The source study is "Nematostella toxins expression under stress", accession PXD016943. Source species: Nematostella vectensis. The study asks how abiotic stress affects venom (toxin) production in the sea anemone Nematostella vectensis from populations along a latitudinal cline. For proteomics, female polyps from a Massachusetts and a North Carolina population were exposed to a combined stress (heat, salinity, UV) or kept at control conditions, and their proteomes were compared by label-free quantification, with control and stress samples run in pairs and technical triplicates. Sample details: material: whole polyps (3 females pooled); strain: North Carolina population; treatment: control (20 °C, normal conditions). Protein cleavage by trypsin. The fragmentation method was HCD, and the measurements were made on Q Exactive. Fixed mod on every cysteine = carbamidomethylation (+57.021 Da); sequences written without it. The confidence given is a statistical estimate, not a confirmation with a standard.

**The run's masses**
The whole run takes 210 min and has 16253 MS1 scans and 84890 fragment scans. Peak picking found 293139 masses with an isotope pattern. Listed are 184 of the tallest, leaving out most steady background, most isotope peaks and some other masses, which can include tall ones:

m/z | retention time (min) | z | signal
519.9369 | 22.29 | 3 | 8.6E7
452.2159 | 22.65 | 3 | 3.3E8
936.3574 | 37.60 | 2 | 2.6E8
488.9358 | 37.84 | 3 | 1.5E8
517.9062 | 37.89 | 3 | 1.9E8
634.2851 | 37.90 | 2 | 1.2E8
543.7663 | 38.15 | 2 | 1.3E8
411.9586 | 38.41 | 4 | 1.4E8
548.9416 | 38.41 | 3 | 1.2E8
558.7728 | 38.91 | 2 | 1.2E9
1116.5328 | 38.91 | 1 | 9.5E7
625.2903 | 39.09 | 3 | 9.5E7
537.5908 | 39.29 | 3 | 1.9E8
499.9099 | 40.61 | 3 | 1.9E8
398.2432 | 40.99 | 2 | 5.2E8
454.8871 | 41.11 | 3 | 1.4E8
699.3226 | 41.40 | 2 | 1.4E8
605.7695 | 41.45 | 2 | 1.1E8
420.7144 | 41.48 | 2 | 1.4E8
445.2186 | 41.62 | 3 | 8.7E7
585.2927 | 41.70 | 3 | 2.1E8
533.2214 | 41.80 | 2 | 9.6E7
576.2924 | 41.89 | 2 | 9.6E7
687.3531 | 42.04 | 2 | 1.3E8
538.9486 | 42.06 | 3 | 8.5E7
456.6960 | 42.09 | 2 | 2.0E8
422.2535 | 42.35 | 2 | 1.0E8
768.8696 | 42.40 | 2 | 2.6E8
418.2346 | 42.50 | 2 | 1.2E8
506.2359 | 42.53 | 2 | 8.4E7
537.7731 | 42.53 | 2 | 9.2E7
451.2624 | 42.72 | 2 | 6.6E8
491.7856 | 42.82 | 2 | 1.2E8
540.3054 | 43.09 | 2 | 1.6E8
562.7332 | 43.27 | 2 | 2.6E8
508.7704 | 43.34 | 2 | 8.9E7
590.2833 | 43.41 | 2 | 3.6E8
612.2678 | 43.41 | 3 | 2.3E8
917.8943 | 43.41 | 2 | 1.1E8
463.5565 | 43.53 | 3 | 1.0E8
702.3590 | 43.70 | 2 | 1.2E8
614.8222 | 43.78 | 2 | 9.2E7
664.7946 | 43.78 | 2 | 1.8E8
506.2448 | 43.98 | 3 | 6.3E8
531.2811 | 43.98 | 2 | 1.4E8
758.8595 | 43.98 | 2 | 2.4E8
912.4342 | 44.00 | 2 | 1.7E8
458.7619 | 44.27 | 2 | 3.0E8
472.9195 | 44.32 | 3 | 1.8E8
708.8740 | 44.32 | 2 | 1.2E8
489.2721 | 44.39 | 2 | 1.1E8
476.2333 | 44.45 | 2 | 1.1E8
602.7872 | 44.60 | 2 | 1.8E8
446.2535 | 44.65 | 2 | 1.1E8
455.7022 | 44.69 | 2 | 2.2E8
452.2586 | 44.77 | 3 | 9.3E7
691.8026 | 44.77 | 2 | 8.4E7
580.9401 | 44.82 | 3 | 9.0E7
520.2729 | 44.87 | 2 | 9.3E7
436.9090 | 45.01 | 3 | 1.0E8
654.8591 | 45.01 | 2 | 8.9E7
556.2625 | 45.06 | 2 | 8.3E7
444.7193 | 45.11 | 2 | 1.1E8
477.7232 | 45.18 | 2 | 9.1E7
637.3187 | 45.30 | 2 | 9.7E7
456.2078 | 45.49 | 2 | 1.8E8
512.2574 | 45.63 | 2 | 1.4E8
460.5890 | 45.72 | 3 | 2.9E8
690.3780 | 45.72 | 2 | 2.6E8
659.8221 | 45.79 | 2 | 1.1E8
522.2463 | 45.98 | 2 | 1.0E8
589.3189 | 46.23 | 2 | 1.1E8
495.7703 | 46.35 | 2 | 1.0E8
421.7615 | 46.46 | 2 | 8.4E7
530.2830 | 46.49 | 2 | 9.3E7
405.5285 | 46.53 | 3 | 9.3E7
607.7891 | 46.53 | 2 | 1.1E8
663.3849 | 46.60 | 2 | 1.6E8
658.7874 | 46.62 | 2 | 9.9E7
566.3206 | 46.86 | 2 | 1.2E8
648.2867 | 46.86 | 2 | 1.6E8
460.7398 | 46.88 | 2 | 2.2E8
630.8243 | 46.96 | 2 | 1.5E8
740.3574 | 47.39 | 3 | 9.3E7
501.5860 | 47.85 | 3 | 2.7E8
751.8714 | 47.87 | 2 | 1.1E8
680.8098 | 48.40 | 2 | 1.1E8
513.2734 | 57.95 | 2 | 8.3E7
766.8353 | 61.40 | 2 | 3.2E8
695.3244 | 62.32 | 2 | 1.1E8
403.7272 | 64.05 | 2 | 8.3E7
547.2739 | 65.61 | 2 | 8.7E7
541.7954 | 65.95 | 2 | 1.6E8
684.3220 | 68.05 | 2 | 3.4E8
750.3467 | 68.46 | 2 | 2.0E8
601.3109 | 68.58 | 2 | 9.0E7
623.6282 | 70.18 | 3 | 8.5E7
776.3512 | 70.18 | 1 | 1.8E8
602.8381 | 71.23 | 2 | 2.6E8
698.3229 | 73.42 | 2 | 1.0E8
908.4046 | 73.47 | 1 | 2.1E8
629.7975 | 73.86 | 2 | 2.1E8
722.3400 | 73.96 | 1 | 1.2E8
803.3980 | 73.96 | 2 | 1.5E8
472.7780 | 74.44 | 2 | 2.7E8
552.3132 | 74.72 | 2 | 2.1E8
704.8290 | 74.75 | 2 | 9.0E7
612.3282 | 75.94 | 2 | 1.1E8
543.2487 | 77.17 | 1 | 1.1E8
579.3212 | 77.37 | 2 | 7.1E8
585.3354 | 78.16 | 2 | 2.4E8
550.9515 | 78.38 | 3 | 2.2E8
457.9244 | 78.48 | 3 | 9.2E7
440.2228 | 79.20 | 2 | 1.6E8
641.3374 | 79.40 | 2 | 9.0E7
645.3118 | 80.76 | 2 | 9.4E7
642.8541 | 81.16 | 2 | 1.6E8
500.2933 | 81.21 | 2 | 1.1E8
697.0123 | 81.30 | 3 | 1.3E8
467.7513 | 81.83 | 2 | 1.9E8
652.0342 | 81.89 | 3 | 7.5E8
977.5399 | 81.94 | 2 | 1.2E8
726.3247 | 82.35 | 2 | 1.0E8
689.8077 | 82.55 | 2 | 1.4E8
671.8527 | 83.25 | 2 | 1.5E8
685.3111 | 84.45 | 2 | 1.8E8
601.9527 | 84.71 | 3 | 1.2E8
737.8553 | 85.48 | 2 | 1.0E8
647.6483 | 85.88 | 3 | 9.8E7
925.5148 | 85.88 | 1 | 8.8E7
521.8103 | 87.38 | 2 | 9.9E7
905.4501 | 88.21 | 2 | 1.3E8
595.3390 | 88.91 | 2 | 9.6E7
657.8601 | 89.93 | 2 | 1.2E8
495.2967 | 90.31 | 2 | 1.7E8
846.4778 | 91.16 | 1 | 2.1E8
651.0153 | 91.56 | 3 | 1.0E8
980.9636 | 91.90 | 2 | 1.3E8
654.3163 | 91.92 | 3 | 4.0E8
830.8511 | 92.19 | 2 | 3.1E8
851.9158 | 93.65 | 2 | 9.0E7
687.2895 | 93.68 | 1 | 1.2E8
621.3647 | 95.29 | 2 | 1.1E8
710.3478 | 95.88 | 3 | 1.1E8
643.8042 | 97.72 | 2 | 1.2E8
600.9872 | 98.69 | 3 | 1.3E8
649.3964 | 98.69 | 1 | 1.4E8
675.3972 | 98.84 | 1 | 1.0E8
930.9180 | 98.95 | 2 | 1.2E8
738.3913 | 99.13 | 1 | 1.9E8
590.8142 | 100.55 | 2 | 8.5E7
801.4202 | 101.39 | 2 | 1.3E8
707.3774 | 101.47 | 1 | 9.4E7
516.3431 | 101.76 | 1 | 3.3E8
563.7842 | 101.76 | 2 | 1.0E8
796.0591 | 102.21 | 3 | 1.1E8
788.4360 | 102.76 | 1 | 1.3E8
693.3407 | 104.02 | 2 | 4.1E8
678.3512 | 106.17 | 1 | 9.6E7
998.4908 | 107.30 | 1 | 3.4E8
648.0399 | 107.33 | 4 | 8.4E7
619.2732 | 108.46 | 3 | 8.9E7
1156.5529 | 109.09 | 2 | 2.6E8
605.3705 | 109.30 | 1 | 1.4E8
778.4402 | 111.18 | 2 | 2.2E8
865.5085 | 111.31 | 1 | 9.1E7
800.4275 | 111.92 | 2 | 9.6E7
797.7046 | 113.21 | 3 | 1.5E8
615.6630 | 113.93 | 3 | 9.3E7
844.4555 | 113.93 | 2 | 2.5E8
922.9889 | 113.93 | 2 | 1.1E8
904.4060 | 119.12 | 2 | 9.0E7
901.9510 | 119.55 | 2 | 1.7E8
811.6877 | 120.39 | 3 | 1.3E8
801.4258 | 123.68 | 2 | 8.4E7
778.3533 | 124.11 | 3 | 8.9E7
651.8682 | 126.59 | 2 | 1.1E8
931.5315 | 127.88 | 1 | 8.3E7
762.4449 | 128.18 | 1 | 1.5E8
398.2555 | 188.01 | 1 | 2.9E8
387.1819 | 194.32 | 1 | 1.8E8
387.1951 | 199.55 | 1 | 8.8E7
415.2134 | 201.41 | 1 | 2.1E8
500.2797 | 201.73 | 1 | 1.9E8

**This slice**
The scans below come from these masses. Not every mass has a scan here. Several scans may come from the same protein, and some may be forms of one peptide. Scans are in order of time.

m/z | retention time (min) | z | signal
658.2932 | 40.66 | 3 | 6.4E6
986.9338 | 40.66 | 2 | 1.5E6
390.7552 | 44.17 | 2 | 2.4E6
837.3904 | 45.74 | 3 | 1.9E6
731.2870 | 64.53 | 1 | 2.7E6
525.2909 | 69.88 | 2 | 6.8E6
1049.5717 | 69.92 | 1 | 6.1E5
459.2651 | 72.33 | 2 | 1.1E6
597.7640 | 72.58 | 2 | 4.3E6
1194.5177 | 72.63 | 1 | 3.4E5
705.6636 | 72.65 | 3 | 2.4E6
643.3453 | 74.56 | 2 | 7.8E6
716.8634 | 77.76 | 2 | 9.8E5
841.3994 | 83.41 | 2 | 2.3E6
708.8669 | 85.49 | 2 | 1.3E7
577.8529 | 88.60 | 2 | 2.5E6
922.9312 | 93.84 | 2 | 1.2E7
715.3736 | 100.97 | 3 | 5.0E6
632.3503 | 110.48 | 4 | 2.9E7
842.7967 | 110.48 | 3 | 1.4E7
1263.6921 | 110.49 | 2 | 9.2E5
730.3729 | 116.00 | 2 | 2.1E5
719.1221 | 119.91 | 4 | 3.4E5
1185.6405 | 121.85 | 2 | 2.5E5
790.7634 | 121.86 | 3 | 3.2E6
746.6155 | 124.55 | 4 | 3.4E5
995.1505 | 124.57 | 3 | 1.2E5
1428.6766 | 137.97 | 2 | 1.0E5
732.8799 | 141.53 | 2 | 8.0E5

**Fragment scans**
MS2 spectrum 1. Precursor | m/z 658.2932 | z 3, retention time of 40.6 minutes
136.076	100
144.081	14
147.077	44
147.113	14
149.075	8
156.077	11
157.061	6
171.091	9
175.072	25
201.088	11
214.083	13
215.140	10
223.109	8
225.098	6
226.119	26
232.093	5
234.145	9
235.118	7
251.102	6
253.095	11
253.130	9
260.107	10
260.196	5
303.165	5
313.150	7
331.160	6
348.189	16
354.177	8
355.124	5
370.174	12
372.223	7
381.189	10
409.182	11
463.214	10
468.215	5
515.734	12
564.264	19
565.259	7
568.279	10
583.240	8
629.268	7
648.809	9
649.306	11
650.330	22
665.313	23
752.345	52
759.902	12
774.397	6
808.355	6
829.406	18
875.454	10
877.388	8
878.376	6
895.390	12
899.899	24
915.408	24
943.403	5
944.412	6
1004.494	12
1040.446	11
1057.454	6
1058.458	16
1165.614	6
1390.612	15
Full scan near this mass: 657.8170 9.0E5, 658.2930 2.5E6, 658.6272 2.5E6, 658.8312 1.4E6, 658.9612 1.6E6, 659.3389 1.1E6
Marked peaks: 147.113 [y1 +K] | 234.145 [y2 +S] | 348.189 [y3 +N] | 463.214 [y4 +D] | 564.264 [y5 +T] | 665.313 [y6 +T] | 752.345 [y7 +S] | 915.408 [y8 +Y] | 1390.612 [y12] | 899.899 [y16^2] | 943.403 [y17^2 +S] | 175.072 [b2 +SS] | 232.093 [b3 +G] | 331.160 [b4 +V] | 583.240 [b6 +DH] | 808.355 [b8 +PQ] | 895.390 [b9 +S] | 1058.458 [b10 +Y] | 223.109 [y4-H2O^2] | 157.061 [b2-H2O] | 214.083 [b3-H2O] | 313.150 [b4-H2O] | 877.388 [b9-H2O] | 878.376 [b9-NH3] | 1040.446 [b10-H2O] | 147.077 [a2] | 303.165 [a4] | 225.098 [DH-CO internal] | 226.119 [PQ internal] | 235.118 [HP internal] | 251.102 [SY internal] | 253.095 [DH internal] | 409.182 [GVDH internal] | 136.076 [immonium Y]
Best hit: SSGVDHPQSYYSTTDNSK (confidence 0.99)
Source protein: Uncharacterized protein (NEMVEDRAFT_v1g167354, A7S7E1)

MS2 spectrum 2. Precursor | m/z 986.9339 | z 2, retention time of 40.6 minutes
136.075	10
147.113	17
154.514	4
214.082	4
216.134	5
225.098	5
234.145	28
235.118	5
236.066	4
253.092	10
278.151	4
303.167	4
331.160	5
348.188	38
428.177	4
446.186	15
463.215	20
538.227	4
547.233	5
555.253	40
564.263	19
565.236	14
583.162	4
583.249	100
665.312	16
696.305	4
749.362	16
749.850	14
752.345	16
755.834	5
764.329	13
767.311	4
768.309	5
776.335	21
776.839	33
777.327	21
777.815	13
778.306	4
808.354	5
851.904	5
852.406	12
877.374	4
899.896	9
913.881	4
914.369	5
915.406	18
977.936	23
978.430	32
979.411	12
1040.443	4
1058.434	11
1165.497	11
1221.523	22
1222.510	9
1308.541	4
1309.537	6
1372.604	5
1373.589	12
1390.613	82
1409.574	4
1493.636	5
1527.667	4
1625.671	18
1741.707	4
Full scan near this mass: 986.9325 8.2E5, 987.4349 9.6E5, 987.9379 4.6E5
The same neutral mass as scan 1, at another charge and at about the same time. Recurring here: scan 1's y3, y4, y5, y6, y7, y8, y12 and y16^2.
Marked peaks: 147.113 [y1 +K] | 234.145 [y2 +S] | 348.188 [y3 +N] | 463.215 [y4 +D] | 564.263 [y5 +T] | 665.312 [y6 +T] | 752.345 [y7 +S] | 915.406 [y8 +Y] | 1165.497 [y10 +SY] | 1390.613 [y12 +PQ] | 1527.667 [y13 +H] | 764.329 [y13^2] | 899.896 [y16^2 +GVD] | 331.160 [b4] | 446.186 [b5 +D] | 583.249 [b6 +H] | 808.354 [b8 +PQ] | 1058.434 [b10 +SY] | 1221.523 [b11 +Y] | 1308.541 [b12 +S] | 1409.574 [b13 +T] | 755.834 [b14^2 +T] | 1625.671 [b15 +D] | 913.881 [b17^2 +NS] | 216.134 [y2-H2O] | 547.233 [y5-NH3] | 1372.604 [y12-H2O] | 1373.589 [y12-NH3] | 214.082 [b3-H2O] | 428.177 [b5-H2O] | 565.236 [b6-H2O] | 877.374 [b9-H2O] | 1040.443 [b10-H2O] | 696.305 [b13-H2O^2] | 1493.636 [b14-NH3] | 303.167 [a4] | 555.253 [a6] | 977.936 [p-H2O^2] | 978.430 [p-NH3^2] | 225.098 [DH-CO internal] | 235.118 [HP internal] | 253.092 [DH internal] | 136.075 [immonium Y] | 1309.537 [b12 isotope]
Best hit: SSGVDHPQSYYSTTDNSK (confidence 0.99)
Source protein: Uncharacterized protein (NEMVEDRAFT_v1g167354, A7S7E1)

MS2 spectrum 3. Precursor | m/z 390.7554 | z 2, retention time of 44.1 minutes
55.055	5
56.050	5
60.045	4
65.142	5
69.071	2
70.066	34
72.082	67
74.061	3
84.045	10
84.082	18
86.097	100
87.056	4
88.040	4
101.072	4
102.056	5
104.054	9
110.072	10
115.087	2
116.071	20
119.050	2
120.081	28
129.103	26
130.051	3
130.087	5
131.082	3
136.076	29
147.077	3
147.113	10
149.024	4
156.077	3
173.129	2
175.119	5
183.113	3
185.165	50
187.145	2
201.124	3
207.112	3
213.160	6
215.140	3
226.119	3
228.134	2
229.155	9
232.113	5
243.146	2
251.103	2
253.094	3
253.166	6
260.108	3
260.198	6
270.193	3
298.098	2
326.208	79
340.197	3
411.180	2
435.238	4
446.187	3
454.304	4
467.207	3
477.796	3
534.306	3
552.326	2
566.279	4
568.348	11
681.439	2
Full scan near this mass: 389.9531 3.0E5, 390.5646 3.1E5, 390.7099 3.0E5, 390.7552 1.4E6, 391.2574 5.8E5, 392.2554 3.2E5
Marked peaks: 229.155 [y2 +PL] | 326.208 [y3 +P] | 454.304 [y4 +K] | 568.348 [y5 +N] | 213.160 [b2 +VI] | 185.165 [a2] | 228.134 [IN internal] | 243.146 [NK internal] | 340.197 [NKP internal] | 70.066 [immonium P] | 72.082 [immonium V] | 84.082 [immonium K-NH3] | 86.097 [immonium L/I] | 87.056 [immonium N]
Best hit: VINKPPL (confidence 0.95)
Source protein: Uncharacterized protein (NEMVEDRAFT_v1g167354, A7S7E1)

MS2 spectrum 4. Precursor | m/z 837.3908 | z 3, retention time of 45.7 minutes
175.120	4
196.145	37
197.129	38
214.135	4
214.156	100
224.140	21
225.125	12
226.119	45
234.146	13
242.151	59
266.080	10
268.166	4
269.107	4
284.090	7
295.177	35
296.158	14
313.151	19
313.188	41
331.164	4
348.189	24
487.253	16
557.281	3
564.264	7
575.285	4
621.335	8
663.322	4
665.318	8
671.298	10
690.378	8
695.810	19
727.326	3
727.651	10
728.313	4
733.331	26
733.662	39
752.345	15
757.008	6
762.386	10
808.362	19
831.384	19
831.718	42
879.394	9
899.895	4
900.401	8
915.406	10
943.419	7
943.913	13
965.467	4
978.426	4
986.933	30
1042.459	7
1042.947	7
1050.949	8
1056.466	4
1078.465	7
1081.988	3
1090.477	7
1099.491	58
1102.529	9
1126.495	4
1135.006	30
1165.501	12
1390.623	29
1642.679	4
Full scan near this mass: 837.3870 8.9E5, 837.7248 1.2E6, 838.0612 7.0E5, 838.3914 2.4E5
Against scan 1, this peptide measures about 537.29 Da heavier. Recurring here: that scan's y3, y5, y6, y7, y8, y12, y16^2 and y17^2.
Marked peaks: 234.146 [y2 +SK] | 348.189 [y3 +N] | 564.264 [y5 +TD] | 665.318 [y6 +T] | 752.345 [y7 +S] | 915.406 [y8 +Y] | 1078.465 [y9 +Y] | 1165.501 [y10 +S] | 1390.623 [y12 +PQ] | 695.810 [y12^2] | 1642.679 [y14 +DH] | 899.895 [y16^2 +GV] | 943.419 [y17^2 +S] | 986.933 [y18^2 +S] | 1050.949 [y19^2 +Q] | 1099.491 [y20^2 +P] | 733.331 [y20^3] | 1135.006 [y21^2 +A] | 757.008 [y21^3] | 242.151 [b2 +QI] | 313.188 [b3 +A] | 1081.988 [b20^2] | 331.164 [y3-NH3] | 978.426 [y18-NH3^2] | 1042.459 [y19-NH3^2] | 1090.477 [y20-H2O^2] | 1126.495 [y21-NH3^2] | 224.140 [b2-H2O] | 225.125 [b2-NH3] | 295.177 [b3-H2O] | 296.158 [b3-NH3] | 965.467 [b10-H2O] | 1102.529 [b11-H2O] | 214.156 [a2] | 831.384 [p-H2O^3] | 831.718 [p-NH3^3] | 226.119 [PQ internal] | 313.151 [PQS internal] | 733.662 [y20^3 isotope] | 900.401 [y16^2 isotope] | 943.913 [y17^2 isotope]
Best hit: QIAPQSSGVDHPQSYYSTTDNSK (confidence 0.99)
Source protein: Uncharacterized protein (NEMVEDRAFT_v1g167354, A7S7E1)

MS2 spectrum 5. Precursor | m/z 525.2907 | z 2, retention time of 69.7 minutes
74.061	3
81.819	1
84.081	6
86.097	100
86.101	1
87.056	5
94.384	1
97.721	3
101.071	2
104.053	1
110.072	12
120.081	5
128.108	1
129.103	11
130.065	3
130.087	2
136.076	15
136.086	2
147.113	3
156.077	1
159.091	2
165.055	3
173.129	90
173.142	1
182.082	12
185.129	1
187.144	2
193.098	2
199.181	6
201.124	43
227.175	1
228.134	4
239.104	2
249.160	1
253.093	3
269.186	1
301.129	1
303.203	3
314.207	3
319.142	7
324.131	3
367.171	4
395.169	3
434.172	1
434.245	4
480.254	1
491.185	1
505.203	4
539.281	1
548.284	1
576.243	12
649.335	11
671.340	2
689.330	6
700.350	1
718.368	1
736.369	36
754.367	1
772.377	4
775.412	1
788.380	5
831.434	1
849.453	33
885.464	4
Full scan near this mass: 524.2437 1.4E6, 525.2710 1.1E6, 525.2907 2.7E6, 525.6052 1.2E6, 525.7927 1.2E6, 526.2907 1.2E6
Marked peaks: 147.113 [y1 +K] | 303.203 [y3 +GV] | 434.245 [y4 +M] | 548.284 [y5 +N] | 649.335 [y6 +T] | 736.369 [y7 +S] | 849.453 [y8 +L] | 201.124 [b2 +SL] | 314.207 [b3 +L] | 129.103 [y1-H2O] | 130.087 [y1-NH3] | 831.434 [y8-H2O] | 173.129 [a2] | 199.181 [LL-CO internal] | 227.175 [LL internal] | 434.172 [STNM internal] | 74.061 [immonium T] | 84.081 [immonium K-NH3] | 86.097 [immonium L/I] | 87.056 [immonium N] | 104.053 [immonium M]
Best hit: SLLSTNMGVK (confidence 0.99)
Source protein: Uncharacterized protein (NEMVEDRAFT_v1g167354, A7S7E1)

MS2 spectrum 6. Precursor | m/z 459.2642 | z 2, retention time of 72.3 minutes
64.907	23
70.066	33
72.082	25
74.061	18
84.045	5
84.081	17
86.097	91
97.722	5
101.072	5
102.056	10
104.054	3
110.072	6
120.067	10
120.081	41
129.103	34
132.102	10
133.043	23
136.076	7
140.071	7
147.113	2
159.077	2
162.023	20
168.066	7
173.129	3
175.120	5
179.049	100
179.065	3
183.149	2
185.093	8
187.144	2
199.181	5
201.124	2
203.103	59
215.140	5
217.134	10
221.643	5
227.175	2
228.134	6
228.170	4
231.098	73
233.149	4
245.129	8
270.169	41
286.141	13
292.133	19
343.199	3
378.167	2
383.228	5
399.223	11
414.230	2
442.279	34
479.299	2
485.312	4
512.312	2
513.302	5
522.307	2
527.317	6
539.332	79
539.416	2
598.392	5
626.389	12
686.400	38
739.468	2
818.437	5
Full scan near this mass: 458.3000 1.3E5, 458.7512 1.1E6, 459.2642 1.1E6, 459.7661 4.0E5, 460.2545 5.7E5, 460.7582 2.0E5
Marked peaks: 179.049 [y1 +C] | 292.133 [y2 +L] | 818.437 [y7] | 228.170 [b2 +VK] | 343.199 [b3 +D] | 513.302 [b5 +GI] | 626.389 [b6 +L] | 739.468 [b7 +L] | 485.312 [a5] | 598.392 [a6] | 286.141 [DGI internal] | 399.223 [DGIL internal] | 72.082 [immonium V] | 84.081 [immonium K-NH3] | 86.097 [immonium L/I] | 133.043 [immonium C(cam)]
Best hit: VKDGILLC (confidence 0.99)
Source protein: Uncharacterized protein (NEMVEDRAFT_v1g167354, A7S7E1)

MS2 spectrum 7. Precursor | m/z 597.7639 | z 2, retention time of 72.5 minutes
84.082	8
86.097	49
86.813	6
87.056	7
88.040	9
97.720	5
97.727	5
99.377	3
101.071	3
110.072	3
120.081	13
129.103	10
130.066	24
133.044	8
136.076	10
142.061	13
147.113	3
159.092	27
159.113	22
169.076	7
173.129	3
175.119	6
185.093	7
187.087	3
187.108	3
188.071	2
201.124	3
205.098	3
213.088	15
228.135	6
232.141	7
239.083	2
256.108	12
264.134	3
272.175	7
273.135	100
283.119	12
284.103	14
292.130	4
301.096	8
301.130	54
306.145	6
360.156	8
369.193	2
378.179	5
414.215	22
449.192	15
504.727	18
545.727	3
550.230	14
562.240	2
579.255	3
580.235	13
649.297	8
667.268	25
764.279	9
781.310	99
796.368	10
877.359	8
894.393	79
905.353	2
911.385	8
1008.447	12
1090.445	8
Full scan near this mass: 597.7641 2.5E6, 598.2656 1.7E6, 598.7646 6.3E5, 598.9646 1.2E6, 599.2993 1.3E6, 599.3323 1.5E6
Marked peaks: 175.119 [y1 +R] | 232.141 [y2 +G] | 449.192 [y4 +GC] | 580.235 [y5 +M] | 667.268 [y6 +S] | 781.310 [y7 +N] | 894.393 [y8 +I] | 301.130 [b2 +NW] | 414.215 [b3 +I] | 764.279 [y7-NH3] | 283.119 [b2-H2O] | 284.103 [b2-NH3] | 87.056 [a1] | 273.135 [a2] | 228.135 [IN internal] | 86.097 [immonium L/I] | 133.044 [immonium C(cam)] | 159.092 [immonium W]
Best hit: NWINSMGCGR (confidence 0.99)
Source protein: Uncharacterized protein (NEMVEDRAFT_v1g167354, A7S7E1)

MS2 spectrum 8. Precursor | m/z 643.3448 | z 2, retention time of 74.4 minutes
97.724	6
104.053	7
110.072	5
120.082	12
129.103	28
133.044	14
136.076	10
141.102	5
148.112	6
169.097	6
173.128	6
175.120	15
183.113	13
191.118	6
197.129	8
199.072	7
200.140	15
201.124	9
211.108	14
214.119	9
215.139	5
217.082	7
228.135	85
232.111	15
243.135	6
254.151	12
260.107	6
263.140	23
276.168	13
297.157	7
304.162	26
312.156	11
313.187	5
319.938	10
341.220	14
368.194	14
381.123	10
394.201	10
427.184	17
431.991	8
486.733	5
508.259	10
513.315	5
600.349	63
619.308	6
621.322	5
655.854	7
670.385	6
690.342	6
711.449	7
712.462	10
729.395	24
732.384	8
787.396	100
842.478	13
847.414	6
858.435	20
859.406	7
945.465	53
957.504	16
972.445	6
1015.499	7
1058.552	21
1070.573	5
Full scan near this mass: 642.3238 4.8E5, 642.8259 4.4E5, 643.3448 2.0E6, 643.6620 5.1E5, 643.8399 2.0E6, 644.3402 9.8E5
Marked peaks: 175.120 [y1 +R] | 304.162 [y2 +E] | 690.342 [y6] | 787.396 [y7 +P] | 394.201 [y7^2] | 858.435 [y8 +A] | 945.465 [y9 +S] | 1058.552 [y10 +L] | 228.135 [b2 +IN] | 341.220 [b3 +L] | 211.108 [b2-NH3] | 200.140 [a2] | 141.102 [AP-CO internal] | 169.097 [AP internal] | 173.128 [LS-CO internal] | 183.113 [LS-H2O internal] | 197.129 [TI-H2O internal] | 201.124 [LS internal] | 215.139 [TI internal]
Best hit: INLSAPGTIDER (confidence 0.99)
Source protein: Uncharacterized protein (NEMVEDRAFT_v1g167354, A7S7E1)

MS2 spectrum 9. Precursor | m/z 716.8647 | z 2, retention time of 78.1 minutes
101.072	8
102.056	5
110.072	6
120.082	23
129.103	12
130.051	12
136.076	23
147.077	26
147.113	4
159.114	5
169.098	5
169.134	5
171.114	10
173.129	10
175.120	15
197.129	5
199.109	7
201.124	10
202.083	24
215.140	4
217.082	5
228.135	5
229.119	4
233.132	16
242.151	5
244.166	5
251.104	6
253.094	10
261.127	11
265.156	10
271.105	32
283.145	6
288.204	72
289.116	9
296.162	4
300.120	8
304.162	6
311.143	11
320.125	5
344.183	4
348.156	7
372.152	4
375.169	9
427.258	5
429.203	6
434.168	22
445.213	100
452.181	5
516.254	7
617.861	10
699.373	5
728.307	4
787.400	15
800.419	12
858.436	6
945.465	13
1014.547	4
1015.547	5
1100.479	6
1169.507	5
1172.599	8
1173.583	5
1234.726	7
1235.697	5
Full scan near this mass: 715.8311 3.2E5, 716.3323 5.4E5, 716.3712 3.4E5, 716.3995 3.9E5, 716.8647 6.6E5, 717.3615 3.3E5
Compared with scan 8, this peptide measures about 147.04 Da heavier. Shared peaks include that scan's y1, y2, y7, y8 and y9. Moved by the same mass: that scan's b2 to 375.169 (b3 here).
Marked peaks: 175.120 [y1 +R] | 304.162 [y2 +E] | 787.400 [y7] | 858.436 [y8 +A] | 945.465 [y9 +S] | 1172.599 [y11 +NL] | 261.127 [b2 +M[Oxidation]I] | 375.169 [b3 +N] | 1014.547 [b10] | 197.129 [b2-CH4SO] | 233.132 [a2] | 102.056 [immonium E] | 1015.547 [b10 isotope]
Best hit: M[Oxidation]INLSAPGTIDER (confidence 0.90)
Source protein: Uncharacterized protein (NEMVEDRAFT_v1g167354, A7S7E1)

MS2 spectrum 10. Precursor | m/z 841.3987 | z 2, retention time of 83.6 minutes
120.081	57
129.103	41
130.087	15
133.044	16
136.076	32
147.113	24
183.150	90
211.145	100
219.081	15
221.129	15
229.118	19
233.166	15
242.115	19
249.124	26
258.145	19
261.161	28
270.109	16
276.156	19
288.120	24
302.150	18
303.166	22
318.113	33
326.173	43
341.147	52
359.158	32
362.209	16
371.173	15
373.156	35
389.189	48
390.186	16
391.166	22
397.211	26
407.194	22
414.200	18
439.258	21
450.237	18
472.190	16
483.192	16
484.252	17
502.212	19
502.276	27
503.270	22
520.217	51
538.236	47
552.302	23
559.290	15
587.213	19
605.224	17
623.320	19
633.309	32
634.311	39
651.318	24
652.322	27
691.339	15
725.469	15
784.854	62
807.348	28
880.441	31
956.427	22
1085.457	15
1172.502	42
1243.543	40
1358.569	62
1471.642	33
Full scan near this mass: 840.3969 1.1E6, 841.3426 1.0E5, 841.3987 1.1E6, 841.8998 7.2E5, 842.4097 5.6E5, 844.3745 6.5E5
Marked peaks: 147.113 [y1 +K] | 276.156 [y2 +E] | 552.302 [y4 +LY] | 956.427 [y8] | 1085.457 [y9 +E] | 1172.502 [y10 +S] | 1243.543 [y11 +A] | 1358.569 [y12 +D] | 1471.642 [y13 +I] | 784.854 [y14^2 +P] | 211.145 [b2 +LP] | 439.258 [b4 +ID] | 129.103 [y1-H2O] | 130.087 [y1-NH3] | 258.145 [y2-H2O] | 183.150 [a2] | 270.109 [ASE-H2O internal] | 288.120 [ASE internal] | 326.173 [PID internal] | 397.211 [PIDA internal] | 136.076 [immonium Y]
Best hit: LPIDASEDSSDLYEK (confidence 0.99)
Source protein: Uncharacterized protein (NEMVEDRAFT_v1g167354, A7S7E1)

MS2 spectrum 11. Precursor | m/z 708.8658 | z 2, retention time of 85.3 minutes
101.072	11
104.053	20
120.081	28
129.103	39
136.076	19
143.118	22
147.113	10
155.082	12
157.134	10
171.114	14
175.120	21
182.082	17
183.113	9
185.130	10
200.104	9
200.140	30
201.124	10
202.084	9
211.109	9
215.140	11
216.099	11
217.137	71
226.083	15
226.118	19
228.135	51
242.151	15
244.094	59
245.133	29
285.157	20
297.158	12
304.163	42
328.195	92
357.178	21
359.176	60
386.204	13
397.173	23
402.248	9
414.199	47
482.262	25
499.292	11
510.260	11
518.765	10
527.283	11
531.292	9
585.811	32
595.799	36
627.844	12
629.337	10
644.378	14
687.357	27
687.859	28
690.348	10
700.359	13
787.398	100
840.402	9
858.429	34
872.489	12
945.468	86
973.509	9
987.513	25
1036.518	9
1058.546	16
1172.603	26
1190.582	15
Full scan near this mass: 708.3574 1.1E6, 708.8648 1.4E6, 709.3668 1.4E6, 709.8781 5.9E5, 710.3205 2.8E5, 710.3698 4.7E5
Compared with scan 9, the neutral mass is about 16.00 Da lighter. Shared peaks include scan 9's y1, y2, y7, y8, y9 and y11. Moved by the same mass: that scan's b2 to 245.133, b3 to 359.176.
Marked peaks: 175.120 [y1 +R] | 304.163 [y2 +E] | 690.348 [y6] | 787.398 [y7 +P] | 858.429 [y8 +A] | 945.468 [y9 +S] | 1058.546 [y10 +L] | 1172.603 [y11 +N] | 245.133 [b2 +MI] | 359.176 [b3 +N] | 217.137 [a2] | 226.118 [APG internal] | 386.204 [NLSA internal] | 104.053 [immonium M]
Best hit: MINLSAPGTIDER (confidence 0.99)
Source protein: Uncharacterized protein (NEMVEDRAFT_v1g167354, A7S7E1)

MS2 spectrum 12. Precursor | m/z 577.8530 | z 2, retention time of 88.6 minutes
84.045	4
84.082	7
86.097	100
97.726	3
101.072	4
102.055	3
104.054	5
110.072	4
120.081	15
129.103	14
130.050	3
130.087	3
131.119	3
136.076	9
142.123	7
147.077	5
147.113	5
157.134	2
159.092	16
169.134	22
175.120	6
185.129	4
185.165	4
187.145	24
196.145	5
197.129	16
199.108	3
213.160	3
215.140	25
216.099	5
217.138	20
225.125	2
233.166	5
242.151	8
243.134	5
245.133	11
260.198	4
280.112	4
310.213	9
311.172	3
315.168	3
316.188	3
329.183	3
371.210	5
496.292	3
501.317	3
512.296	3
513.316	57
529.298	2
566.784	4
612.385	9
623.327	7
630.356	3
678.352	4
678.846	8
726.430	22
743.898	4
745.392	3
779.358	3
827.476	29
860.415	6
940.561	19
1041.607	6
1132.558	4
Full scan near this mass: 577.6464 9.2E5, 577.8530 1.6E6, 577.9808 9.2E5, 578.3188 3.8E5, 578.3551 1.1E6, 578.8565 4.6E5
Marked peaks: 175.120 [y1 +R] | 513.316 [y5] | 612.385 [y6 +V] | 726.430 [y7 +N] | 827.476 [y8 +T] | 940.561 [y9 +L] | 1041.607 [y10 +T] | 215.140 [b2 +IT] | 496.292 [y5-NH3] | 197.129 [b2-H2O] | 310.213 [b3-H2O] | 187.145 [a2] | 157.134 [LA-CO internal] | 185.129 [LA internal] | 216.099 [TN internal] | 242.151 [GLA internal] | 311.172 [NVP internal] | 315.168 [TNV internal] | 316.188 [TLT internal] | 329.183 [LTN internal] | 86.097 [immonium L/I]
Best hit: ITLTNVPGLAR (confidence 0.99)
Source protein: Uncharacterized protein (NEMVEDRAFT_v1g167354, A7S7E1)

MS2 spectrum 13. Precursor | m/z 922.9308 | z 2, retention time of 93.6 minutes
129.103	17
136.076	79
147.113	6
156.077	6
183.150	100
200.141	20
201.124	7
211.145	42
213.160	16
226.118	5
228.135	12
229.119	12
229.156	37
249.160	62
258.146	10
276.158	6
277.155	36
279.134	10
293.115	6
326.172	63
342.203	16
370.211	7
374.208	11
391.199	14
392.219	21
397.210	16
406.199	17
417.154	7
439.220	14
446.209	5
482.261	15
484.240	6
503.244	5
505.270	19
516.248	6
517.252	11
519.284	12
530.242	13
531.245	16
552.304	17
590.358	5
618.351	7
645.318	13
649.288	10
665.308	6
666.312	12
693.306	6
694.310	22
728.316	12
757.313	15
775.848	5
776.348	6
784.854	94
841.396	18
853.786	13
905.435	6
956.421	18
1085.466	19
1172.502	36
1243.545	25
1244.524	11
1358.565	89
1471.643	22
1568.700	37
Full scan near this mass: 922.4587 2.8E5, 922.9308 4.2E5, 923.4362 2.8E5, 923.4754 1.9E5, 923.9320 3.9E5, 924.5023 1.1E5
Compared with scan 10, this peptide measures about 163.06 Da heavier. The peaks in common include that scan's y4, y8, y9, y10, y11, y12, y13 and y14^2. Shifted by that mass: that scan's b2 to 374.208 (b3 here).
Marked peaks: 147.113 [y1 +K] | 276.158 [y2 +E] | 439.220 [y3 +Y] | 552.304 [y4 +L] | 841.396 [y7 +SSD] | 956.421 [y8 +D] | 1085.466 [y9 +E] | 1172.502 [y10 +S] | 1243.545 [y11 +A] | 1358.565 [y12 +D] | 1471.643 [y13 +I] | 1568.700 [y14 +P] | 784.854 [y14^2] | 277.155 [b2 +YL] | 374.208 [b3 +P] | 129.103 [y1-H2O] | 258.146 [y2-H2O] | 775.848 [y14-H2O^2] | 776.348 [y14-NH3^2] | 249.160 [a2] | 183.150 [LP-CO internal] | 201.124 [ID-CO internal] | 211.145 [LP internal] | 229.119 [ID internal] | 293.115 [YE internal] | 326.172 [PID internal] | 397.210 [PIDA internal] | 406.199 [LYE internal] | 484.240 [PIDAS internal] | 136.076 [immonium Y]
Best hit: YLPIDASEDSSDLYEK (confidence 0.99)
Source protein: Uncharacterized protein (NEMVEDRAFT_v1g167354, A7S7E1)

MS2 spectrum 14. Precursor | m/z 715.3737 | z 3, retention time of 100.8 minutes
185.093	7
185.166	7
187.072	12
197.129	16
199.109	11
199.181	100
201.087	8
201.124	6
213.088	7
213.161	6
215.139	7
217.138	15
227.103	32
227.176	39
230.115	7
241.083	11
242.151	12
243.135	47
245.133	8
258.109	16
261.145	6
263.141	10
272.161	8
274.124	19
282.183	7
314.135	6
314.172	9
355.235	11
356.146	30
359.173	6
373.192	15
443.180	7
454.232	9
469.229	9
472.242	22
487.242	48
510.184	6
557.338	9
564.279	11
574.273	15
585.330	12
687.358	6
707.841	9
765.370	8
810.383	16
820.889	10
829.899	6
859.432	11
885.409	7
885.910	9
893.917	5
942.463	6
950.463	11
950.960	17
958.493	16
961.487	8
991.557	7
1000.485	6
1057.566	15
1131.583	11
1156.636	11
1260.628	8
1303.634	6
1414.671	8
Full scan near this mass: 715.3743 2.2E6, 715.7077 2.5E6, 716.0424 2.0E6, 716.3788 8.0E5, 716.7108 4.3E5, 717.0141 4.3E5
Marked peaks: 261.145 [y2 +EL] | 487.242 [y4 +PE] | 574.273 [y5 +S] | 687.358 [y6 +L] | 1131.583 [y10] | 1260.628 [y11 +E] | 227.176 [b2 +LL] | 355.235 [b3 +Q] | 243.135 [y2-H2O] | 469.229 [y4-H2O] | 472.242 [y8-H2O^2] | 950.463 [y17-H2O^2] | 950.960 [y17-NH3^2] | 199.181 [a2] | 185.093 [SP internal] | 187.072 [EG internal] | 197.129 [TI-H2O internal] | 199.109 [PE-CO internal] | 201.124 [LS internal] | 215.139 [TI internal] | 227.103 [PE internal] | 230.115 [QE-CO internal] | 242.151 [LQ internal] | 258.109 [QE internal] | 314.135 [SPE internal] | 356.146 [PEE internal] | 443.180 [SPEE internal]
Best hit: LLQEGETIEGLHHLSPEEL (confidence 0.99)
Source protein: Uncharacterized protein (NEMVEDRAFT_v1g167354, A7S7E1)

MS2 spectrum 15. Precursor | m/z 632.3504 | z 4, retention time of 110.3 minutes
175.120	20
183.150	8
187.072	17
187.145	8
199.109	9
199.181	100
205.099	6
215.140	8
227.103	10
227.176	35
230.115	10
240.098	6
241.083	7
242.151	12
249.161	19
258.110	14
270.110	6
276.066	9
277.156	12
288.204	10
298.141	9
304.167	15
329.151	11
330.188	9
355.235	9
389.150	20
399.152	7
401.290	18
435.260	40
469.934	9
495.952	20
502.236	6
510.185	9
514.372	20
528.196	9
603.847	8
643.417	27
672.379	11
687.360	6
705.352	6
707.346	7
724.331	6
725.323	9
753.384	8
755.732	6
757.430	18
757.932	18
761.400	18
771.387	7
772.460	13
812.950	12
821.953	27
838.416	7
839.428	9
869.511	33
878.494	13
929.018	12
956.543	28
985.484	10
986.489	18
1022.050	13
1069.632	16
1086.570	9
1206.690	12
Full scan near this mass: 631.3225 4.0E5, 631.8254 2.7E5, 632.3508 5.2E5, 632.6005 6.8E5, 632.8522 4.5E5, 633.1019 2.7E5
Against scan 14, the neutral mass is about 382.27 Da heavier. Recurring here: that scan's b2 and b3. Shifted by that mass: scan 14's y2 to 643.417 (y5 here), y4 to 869.511 (y7 here), y5 to 956.543 (y8 here), y6 to 1069.632 (y9 here).
Marked peaks: 175.120 [y1 +R] | 288.204 [y2 +L] | 401.290 [y3 +L] | 514.372 [y4 +L] | 643.417 [y5 +E] | 772.460 [y6 +E] | 869.511 [y7 +P] | 435.260 [y7^2] | 956.543 [y8 +S] | 1069.632 [y9 +L] | 1206.690 [y10 +H] | 603.847 [y10^2] | 672.379 [y11^2 +H] | 757.430 [y13^2 +GL] | 821.953 [y14^2 +E] | 878.494 [y15^2 +I] | 929.018 [y16^2 +T] | 1022.050 [y18^2 +GE] | 1086.570 [y19^2 +E] | 227.176 [b2 +LL] | 355.235 [b3 +Q] | 771.387 [b7] | 812.950 [y14-H2O^2] | 753.384 [b7-H2O] | 199.181 [a2] | 187.072 [EG internal] | 187.145 [TI-CO internal] | 199.109 [PE-CO internal] | 215.140 [TI internal] | 227.103 [PE internal] | 230.115 [QE-CO internal] | 240.098 [QE-H2O internal] | 242.151 [LQ internal] | 258.110 [QE internal] | 757.932 [y13^2 isotope]
Best hit: LLQEGETIEGLHHLSPEELLLR (confidence 0.99)
Source protein: Uncharacterized protein (NEMVEDRAFT_v1g167354, A7S7E1)

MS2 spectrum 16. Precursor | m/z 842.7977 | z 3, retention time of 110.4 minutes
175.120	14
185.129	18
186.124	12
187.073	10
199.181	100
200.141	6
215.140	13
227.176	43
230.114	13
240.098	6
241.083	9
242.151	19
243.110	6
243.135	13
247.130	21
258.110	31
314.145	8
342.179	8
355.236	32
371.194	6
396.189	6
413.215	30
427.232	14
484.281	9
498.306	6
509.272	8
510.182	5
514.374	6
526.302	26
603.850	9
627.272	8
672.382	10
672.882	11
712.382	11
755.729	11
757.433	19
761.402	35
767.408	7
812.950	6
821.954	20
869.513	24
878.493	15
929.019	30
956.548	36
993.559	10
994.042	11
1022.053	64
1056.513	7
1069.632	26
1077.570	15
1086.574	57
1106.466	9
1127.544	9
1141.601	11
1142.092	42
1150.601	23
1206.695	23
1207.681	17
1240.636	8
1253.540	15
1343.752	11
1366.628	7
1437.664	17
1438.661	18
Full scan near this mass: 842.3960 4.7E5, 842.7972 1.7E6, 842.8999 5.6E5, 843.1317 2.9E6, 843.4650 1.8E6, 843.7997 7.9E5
The same neutral mass as scan 15, in a different charge state and at about the same time. The peaks in common include that scan's y10^2, y11^2, y13^2, y14^2, y15^2, y16^2, y18^2 and y19^2.
Marked peaks: 175.120 [y1 +R] | 514.374 [y4 +LLL] | 869.513 [y7 +PEE] | 956.548 [y8 +S] | 1069.632 [y9 +L] | 1206.695 [y10 +H] | 603.850 [y10^2] | 1343.752 [y11 +H] | 672.382 [y11^2] | 757.433 [y13^2 +GL] | 821.954 [y14^2 +E] | 878.493 [y15^2 +I] | 929.019 [y16^2 +T] | 1022.053 [y18^2 +GE] | 1086.574 [y19^2 +E] | 1150.601 [y20^2 +Q] | 767.408 [y20^3] | 227.176 [b2 +LL] | 355.236 [b3 +Q] | 484.281 [b4 +E] | 812.950 [y14-H2O^2] | 1077.570 [y19-H2O^2] | 1141.601 [y20-H2O^2] | 1142.092 [y20-NH3^2] | 199.181 [a2] | 187.073 [EG internal] | 215.140 [TI internal] | 230.114 [QE-CO internal] | 240.098 [QE-H2O internal] | 242.151 [LQ internal] | 243.135 [IE internal] | 258.110 [QE internal] | 371.194 [LQE internal] | 672.882 [y11^2 isotope]
Best hit: LLQEGETIEGLHHLSPEELLLR (confidence 0.99)
Source protein: Uncharacterized protein (NEMVEDRAFT_v1g167354, A7S7E1)

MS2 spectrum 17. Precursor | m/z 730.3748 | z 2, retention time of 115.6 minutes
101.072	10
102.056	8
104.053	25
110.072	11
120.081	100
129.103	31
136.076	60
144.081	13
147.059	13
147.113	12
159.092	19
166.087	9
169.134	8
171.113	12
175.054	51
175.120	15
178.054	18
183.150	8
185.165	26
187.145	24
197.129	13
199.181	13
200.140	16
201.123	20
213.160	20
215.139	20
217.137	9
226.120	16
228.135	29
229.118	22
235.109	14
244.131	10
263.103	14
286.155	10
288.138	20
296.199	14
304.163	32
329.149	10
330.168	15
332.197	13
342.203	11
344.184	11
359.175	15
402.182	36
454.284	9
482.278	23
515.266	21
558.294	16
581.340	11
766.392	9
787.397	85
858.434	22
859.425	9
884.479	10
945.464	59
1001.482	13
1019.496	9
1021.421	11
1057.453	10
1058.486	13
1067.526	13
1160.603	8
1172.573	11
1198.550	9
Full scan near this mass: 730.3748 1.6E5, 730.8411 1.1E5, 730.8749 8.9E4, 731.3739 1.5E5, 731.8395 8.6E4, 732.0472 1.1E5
Relative to scan 11, this peptide measures about 43.02 Da heavier. The peaks in common include scan 11's y1, y2, y7, y8 and y9.
Marked peaks: 175.120 [y1 +R] | 304.163 [y2 +E] | 787.397 [y7] | 858.434 [y8 +A] | 945.464 [y9 +S] | 175.054 [b1 +[Carbamyl]-M] | 288.138 [b2 +I] | 402.182 [b3 +N] | 515.266 [b4 +L] | 286.155 [y2-H2O] | 147.059 [a1] | 226.120 [APG internal] | 330.168 [TID internal] | 102.056 [immonium E] | 104.053 [immonium M]
Best hit: [Carbamyl]-MINLSAPGTIDER (confidence 0.90)
Source protein: Uncharacterized protein (NEMVEDRAFT_v1g167354, A7S7E1)

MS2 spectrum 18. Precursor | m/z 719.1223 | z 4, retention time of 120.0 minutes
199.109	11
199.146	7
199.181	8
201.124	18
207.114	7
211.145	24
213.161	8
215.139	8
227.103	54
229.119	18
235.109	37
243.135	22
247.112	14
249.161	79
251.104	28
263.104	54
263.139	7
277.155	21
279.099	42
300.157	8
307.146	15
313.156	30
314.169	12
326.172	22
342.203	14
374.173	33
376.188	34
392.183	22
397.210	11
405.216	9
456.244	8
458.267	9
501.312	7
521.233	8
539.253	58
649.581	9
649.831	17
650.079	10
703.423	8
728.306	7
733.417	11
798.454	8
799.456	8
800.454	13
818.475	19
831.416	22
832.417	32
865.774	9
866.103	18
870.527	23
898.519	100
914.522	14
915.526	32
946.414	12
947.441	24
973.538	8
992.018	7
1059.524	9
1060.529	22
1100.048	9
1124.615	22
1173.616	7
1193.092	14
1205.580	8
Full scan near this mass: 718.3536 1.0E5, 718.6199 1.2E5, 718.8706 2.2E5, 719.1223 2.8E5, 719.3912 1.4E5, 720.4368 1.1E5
Marked peaks: 307.146 [y2 +CK] | 703.423 [y6] | 733.417 [y12^2] | 992.018 [y17^2] | 1100.048 [y19^2 +SE] | 1193.092 [y21^2 +DA] | 865.774 [y23^3 +PI] | 649.581 [y23^4] | 277.155 [b2 +YL] | 249.161 [a2] | 649.831 [y23^4 isotope] | 650.079 [y23^4 2nd isotope] | 866.103 [y23^3 isotope]
Best hit: YLPIDASEDSSDLYEKVKDGILLCK at M+2 (confidence 0.80)
Source protein: Uncharacterized protein (NEMVEDRAFT_v1g167354, A7S7E1), if the peptide is right

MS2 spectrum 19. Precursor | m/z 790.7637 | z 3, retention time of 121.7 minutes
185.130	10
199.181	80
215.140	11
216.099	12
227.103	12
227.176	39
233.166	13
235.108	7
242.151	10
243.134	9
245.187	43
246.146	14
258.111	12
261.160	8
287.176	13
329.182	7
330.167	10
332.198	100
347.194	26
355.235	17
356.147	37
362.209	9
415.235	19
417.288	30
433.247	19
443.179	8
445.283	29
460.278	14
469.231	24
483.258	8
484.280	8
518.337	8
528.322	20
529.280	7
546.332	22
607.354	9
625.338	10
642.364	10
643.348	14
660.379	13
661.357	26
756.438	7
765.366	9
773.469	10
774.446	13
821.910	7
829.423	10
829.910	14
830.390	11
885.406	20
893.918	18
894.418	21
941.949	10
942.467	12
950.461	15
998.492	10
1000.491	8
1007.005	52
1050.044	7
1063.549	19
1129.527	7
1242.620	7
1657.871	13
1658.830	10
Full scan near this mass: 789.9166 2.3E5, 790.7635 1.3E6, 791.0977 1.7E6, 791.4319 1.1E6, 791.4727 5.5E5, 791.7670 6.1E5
Relative to scan 16, this peptide measures about 156.10 Da lighter. The peaks in common include scan 16's b2, b3 and b4.
Marked peaks: 245.187 [y2 +LL] | 227.176 [b2 +LL] | 355.235 [b3 +Q] | 484.280 [b4 +E] | 1657.871 [b15] | 829.423 [b15^2] | 942.467 [b17^2 +PE] | 1007.005 [b18^2 +E] | 1063.549 [b19^2 +L] | 998.492 [b18-NH3^2] | 199.181 [a2] | 356.147 [PEE internal] | 443.179 [SPEE internal] | 469.231 [PEEL internal]
Best hit: LLQEGETIEGLHHLSPEELLL (confidence 0.85)
Source protein: Uncharacterized protein (NEMVEDRAFT_v1g167354, A7S7E1)

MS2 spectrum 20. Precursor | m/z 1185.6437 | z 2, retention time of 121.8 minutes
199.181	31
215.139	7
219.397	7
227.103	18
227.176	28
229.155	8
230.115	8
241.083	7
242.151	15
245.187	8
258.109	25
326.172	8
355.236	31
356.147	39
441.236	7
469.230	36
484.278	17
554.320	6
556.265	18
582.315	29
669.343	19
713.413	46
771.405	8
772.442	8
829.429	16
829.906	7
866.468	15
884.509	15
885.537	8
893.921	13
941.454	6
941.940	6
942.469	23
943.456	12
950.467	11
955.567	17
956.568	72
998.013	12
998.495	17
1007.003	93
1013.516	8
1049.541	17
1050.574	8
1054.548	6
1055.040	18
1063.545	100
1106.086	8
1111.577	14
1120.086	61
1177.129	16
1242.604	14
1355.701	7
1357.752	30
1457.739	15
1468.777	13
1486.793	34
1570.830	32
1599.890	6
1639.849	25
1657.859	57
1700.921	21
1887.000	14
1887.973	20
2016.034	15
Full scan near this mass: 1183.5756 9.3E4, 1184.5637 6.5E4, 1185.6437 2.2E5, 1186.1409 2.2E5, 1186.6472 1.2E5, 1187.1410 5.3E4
The same neutral mass as scan 19, at another charge and at about the same time. Recurring here: scan 19's b3, b4, b15, b15^2, b17^2, b18^2, b19^2 and y2.
Marked peaks: 245.187 [y2 +LL] | 713.413 [y6] | 1050.574 [y9 +HLS] | 1357.752 [y12 +GLH] | 1486.793 [y13 +E] | 1599.890 [y14 +I] | 1700.921 [y15 +T] | 1887.000 [y17 +GE] | 2016.034 [y18 +E] | 227.176 [b2 +LL] | 355.236 [b3 +Q] | 484.278 [b4 +E] | 1013.516 [b9] | 1457.739 [b13] | 1570.830 [b14 +L] | 1657.859 [b15 +S] | 829.429 [b15^2] | 942.469 [b17^2 +PE] | 1007.003 [b18^2 +E] | 1063.545 [b19^2 +L] | 1120.086 [b20^2 +L] | 1468.777 [y13-H2O] | 866.468 [b8-H2O] | 1639.849 [b15-H2O] | 998.495 [b18-NH3^2] | 1054.548 [b19-H2O^2] | 1055.040 [b19-NH3^2] | 1111.577 [b20-NH3^2] | 199.181 [a2] | 1177.129 [p-NH3^2] | 215.139 [TI internal] | 227.103 [PE internal] | 230.115 [QE-CO internal] | 242.151 [LQ internal] | 258.109 [QE internal] | 356.147 [PEE internal] | 469.230 [PEEL internal] | 582.315 [PEELL internal]
Best hit: LLQEGETIEGLHHLSPEELLL (confidence 0.99)
Source protein: Uncharacterized protein (NEMVEDRAFT_v1g167354, A7S7E1)

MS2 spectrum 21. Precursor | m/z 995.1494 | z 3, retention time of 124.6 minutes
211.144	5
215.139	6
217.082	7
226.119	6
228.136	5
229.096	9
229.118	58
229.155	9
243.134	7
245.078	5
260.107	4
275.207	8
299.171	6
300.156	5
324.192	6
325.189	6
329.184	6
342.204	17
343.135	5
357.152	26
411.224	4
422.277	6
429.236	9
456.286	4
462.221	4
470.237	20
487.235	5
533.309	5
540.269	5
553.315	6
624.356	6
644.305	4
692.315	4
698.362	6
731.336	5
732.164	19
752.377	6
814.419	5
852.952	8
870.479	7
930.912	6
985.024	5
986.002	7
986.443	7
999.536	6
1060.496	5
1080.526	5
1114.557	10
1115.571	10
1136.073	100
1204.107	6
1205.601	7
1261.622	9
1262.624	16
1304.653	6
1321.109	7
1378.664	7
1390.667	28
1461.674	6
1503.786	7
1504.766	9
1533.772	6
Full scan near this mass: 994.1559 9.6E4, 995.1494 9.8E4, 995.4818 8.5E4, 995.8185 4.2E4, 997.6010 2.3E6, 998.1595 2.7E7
Marked peaks: 275.207 [y2 +KK] | 422.277 [y3 +F] | 553.315 [y4 +M] | 624.356 [y5 +A] | 870.479 [y7 +FV] | 999.536 [y8 +E] | 1114.557 [y9 +D] | 1261.622 [y10 +F] | 1390.667 [y11 +E] | 752.377 [y12^2 +I] | 1321.109 [y22^2] | 229.118 [b2 +EV] | 342.204 [b3 +I] | 429.236 [b4 +S] | 324.192 [b3-H2O] | 411.224 [b4-H2O] | 540.269 [b5-H2O] | 1461.674 [b13-H2O] | 731.336 [b13-H2O^2] | 1262.624 [y10 isotope]
Best hit: EVISEYDKDQNGTIEFDEFVAMFKK at M+1 (confidence 0.98)
Source protein: Uncharacterized protein (NEMVEDRAFT_v1g167354, A7S7E1)

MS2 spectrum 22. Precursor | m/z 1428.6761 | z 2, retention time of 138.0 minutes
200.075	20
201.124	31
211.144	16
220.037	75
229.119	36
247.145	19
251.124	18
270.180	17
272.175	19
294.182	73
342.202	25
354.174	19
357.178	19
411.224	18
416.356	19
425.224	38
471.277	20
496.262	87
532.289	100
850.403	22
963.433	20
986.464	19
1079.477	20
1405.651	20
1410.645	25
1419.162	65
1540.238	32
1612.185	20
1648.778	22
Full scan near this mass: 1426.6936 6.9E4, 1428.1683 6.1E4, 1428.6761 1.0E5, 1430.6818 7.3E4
Marked peaks: 294.182 [y2 +FK] | 425.224 [y3 +M] | 496.262 [y4 +A] | 986.464 [y8] | 229.119 [b2 +EV] | 342.202 [b3 +I] | 1079.477 [b9] | 411.224 [b4-H2O] | 201.124 [a2] | 1419.162 [p-NH3^2] | 247.145 [FV internal]
Best hit: EVISEYDKDQNGTIEFDEFVAMFK at M+2 (confidence 0.80); EVISEYDKDQN[Deamidated]GTIEFDEFVAMFK at M+1 (confidence 0.05)
The 1 Da shift has two readings: isotope or deamidation.
Source protein: Uncharacterized protein (NEMVEDRAFT_v1g167354, A7S7E1)

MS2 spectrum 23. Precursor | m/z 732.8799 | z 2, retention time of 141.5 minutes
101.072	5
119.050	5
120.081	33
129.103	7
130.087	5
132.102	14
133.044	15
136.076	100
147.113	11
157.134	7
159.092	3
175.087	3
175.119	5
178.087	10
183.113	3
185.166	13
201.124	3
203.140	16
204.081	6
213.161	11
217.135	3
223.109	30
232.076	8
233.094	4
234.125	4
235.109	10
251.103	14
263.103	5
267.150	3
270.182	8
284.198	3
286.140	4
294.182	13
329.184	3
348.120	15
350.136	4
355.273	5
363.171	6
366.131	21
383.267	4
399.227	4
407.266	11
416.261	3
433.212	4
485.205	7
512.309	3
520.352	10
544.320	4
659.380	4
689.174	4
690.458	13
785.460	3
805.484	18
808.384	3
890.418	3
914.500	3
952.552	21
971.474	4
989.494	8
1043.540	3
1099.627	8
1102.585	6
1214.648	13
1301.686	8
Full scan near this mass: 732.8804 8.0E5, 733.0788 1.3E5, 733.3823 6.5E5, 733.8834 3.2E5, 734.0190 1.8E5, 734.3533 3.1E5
Marked peaks: 147.113 [y1 +K] | 294.182 [y2 +F] | 407.266 [y3 +L] | 520.352 [y4 +I] | 690.458 [y6 +GI] | 805.484 [y7 +D] | 952.552 [y8 +F] | 1099.627 [y9 +F] | 1214.648 [y10 +D] | 1301.686 [y11 +S] | 251.103 [b2 +YS] | 366.131 [b3 +D] | 129.103 [y1-H2O] | 130.087 [y1-NH3] | 233.094 [b2-H2O] | 348.120 [b3-H2O] | 223.109 [a2] | 235.109 [DF-CO internal] | 263.103 [DF internal] | 284.198 [GII internal] | 286.140 [DGI internal] | 350.136 [SDF internal] | 399.227 [DGII internal] | 433.212 [FDGI internal] | 120.081 [immonium F] | 136.076 [immonium Y]
Best hit: YSDFFDGIILFK (confidence 0.99)
Source protein: Uncharacterized protein (NEMVEDRAFT_v1g167354, A7S7E1)

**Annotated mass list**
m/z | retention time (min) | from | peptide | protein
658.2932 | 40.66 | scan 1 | SSGVDHPQSYYSTTDNSK | Uncharacterized protein (A7S7E1)
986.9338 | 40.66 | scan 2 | SSGVDHPQSYYSTTDNSK | Uncharacterized protein (A7S7E1)
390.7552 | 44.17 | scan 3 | VINKPPL | Uncharacterized protein (A7S7E1)
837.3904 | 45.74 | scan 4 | QIAPQSSGVDHPQSYYSTTDNSK | Uncharacterized protein (A7S7E1)
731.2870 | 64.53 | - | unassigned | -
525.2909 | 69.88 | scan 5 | SLLSTNMGVK | Uncharacterized protein (A7S7E1)
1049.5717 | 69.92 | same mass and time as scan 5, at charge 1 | SLLSTNMGVK | Uncharacterized protein (A7S7E1)
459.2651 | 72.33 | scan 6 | VKDGILLC | Uncharacterized protein (A7S7E1)
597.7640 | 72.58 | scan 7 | NWINSMGCGR | Uncharacterized protein (A7S7E1)
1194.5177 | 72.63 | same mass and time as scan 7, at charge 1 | NWINSMGCGR | Uncharacterized protein (A7S7E1)
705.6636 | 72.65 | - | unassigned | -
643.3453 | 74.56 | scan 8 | INLSAPGTIDER | Uncharacterized protein (A7S7E1)
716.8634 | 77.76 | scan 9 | M[Oxidation]INLSAPGTIDER | Uncharacterized protein (A7S7E1)
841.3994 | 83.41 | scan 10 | LPIDASEDSSDLYEK | Uncharacterized protein (A7S7E1)
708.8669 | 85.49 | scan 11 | MINLSAPGTIDER | Uncharacterized protein (A7S7E1)
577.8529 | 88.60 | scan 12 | ITLTNVPGLAR | Uncharacterized protein (A7S7E1)
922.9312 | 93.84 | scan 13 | YLPIDASEDSSDLYEK | Uncharacterized protein (A7S7E1)
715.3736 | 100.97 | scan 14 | LLQEGETIEGLHHLSPEEL | Uncharacterized protein (A7S7E1)
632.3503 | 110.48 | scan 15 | LLQEGETIEGLHHLSPEELLLR | Uncharacterized protein (A7S7E1)
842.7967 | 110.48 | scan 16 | LLQEGETIEGLHHLSPEELLLR | Uncharacterized protein (A7S7E1)
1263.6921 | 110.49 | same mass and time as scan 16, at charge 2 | LLQEGETIEGLHHLSPEELLLR | Uncharacterized protein (A7S7E1)
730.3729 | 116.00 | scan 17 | [Carbamyl]-MINLSAPGTIDER | Uncharacterized protein (A7S7E1)
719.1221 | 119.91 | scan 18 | YLPIDASEDSSDLYEKVKDGILLCK at M+2 (uncertain) | Uncharacterized protein (A7S7E1), if the peptide is right
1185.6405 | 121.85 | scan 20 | LLQEGETIEGLHHLSPEELLL | Uncharacterized protein (A7S7E1)
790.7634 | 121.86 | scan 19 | LLQEGETIEGLHHLSPEELLL | Uncharacterized protein (A7S7E1)
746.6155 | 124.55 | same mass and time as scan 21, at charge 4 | EVISEYDKDQNGTIEFDEFVAMFKK at M+1 | Uncharacterized protein (A7S7E1)
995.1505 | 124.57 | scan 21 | EVISEYDKDQNGTIEFDEFVAMFKK at M+1 | Uncharacterized protein (A7S7E1)
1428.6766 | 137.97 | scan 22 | EVISEYDKDQNGTIEFDEFVAMFK at M+2 (uncertain) | Uncharacterized protein (A7S7E1)
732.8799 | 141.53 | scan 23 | YSDFFDGIILFK | Uncharacterized protein (A7S7E1)

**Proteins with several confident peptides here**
- Scans 1, 2, 3, 4, 5, 6, 7, 8, 9, 10, 11, 12, 13, 14, 15, 16, 17, 19, 20, 21, 22 and 23: 17 peptides of Uncharacterized protein (NEMVEDRAFT_v1g167354, A7S7E1). These scans cover residues 57-81, 93-102, 144-167, 169-188, 243-275, 319-341, 415-424 and 430-441 of its 656 residues. Scan 18 may belong here too.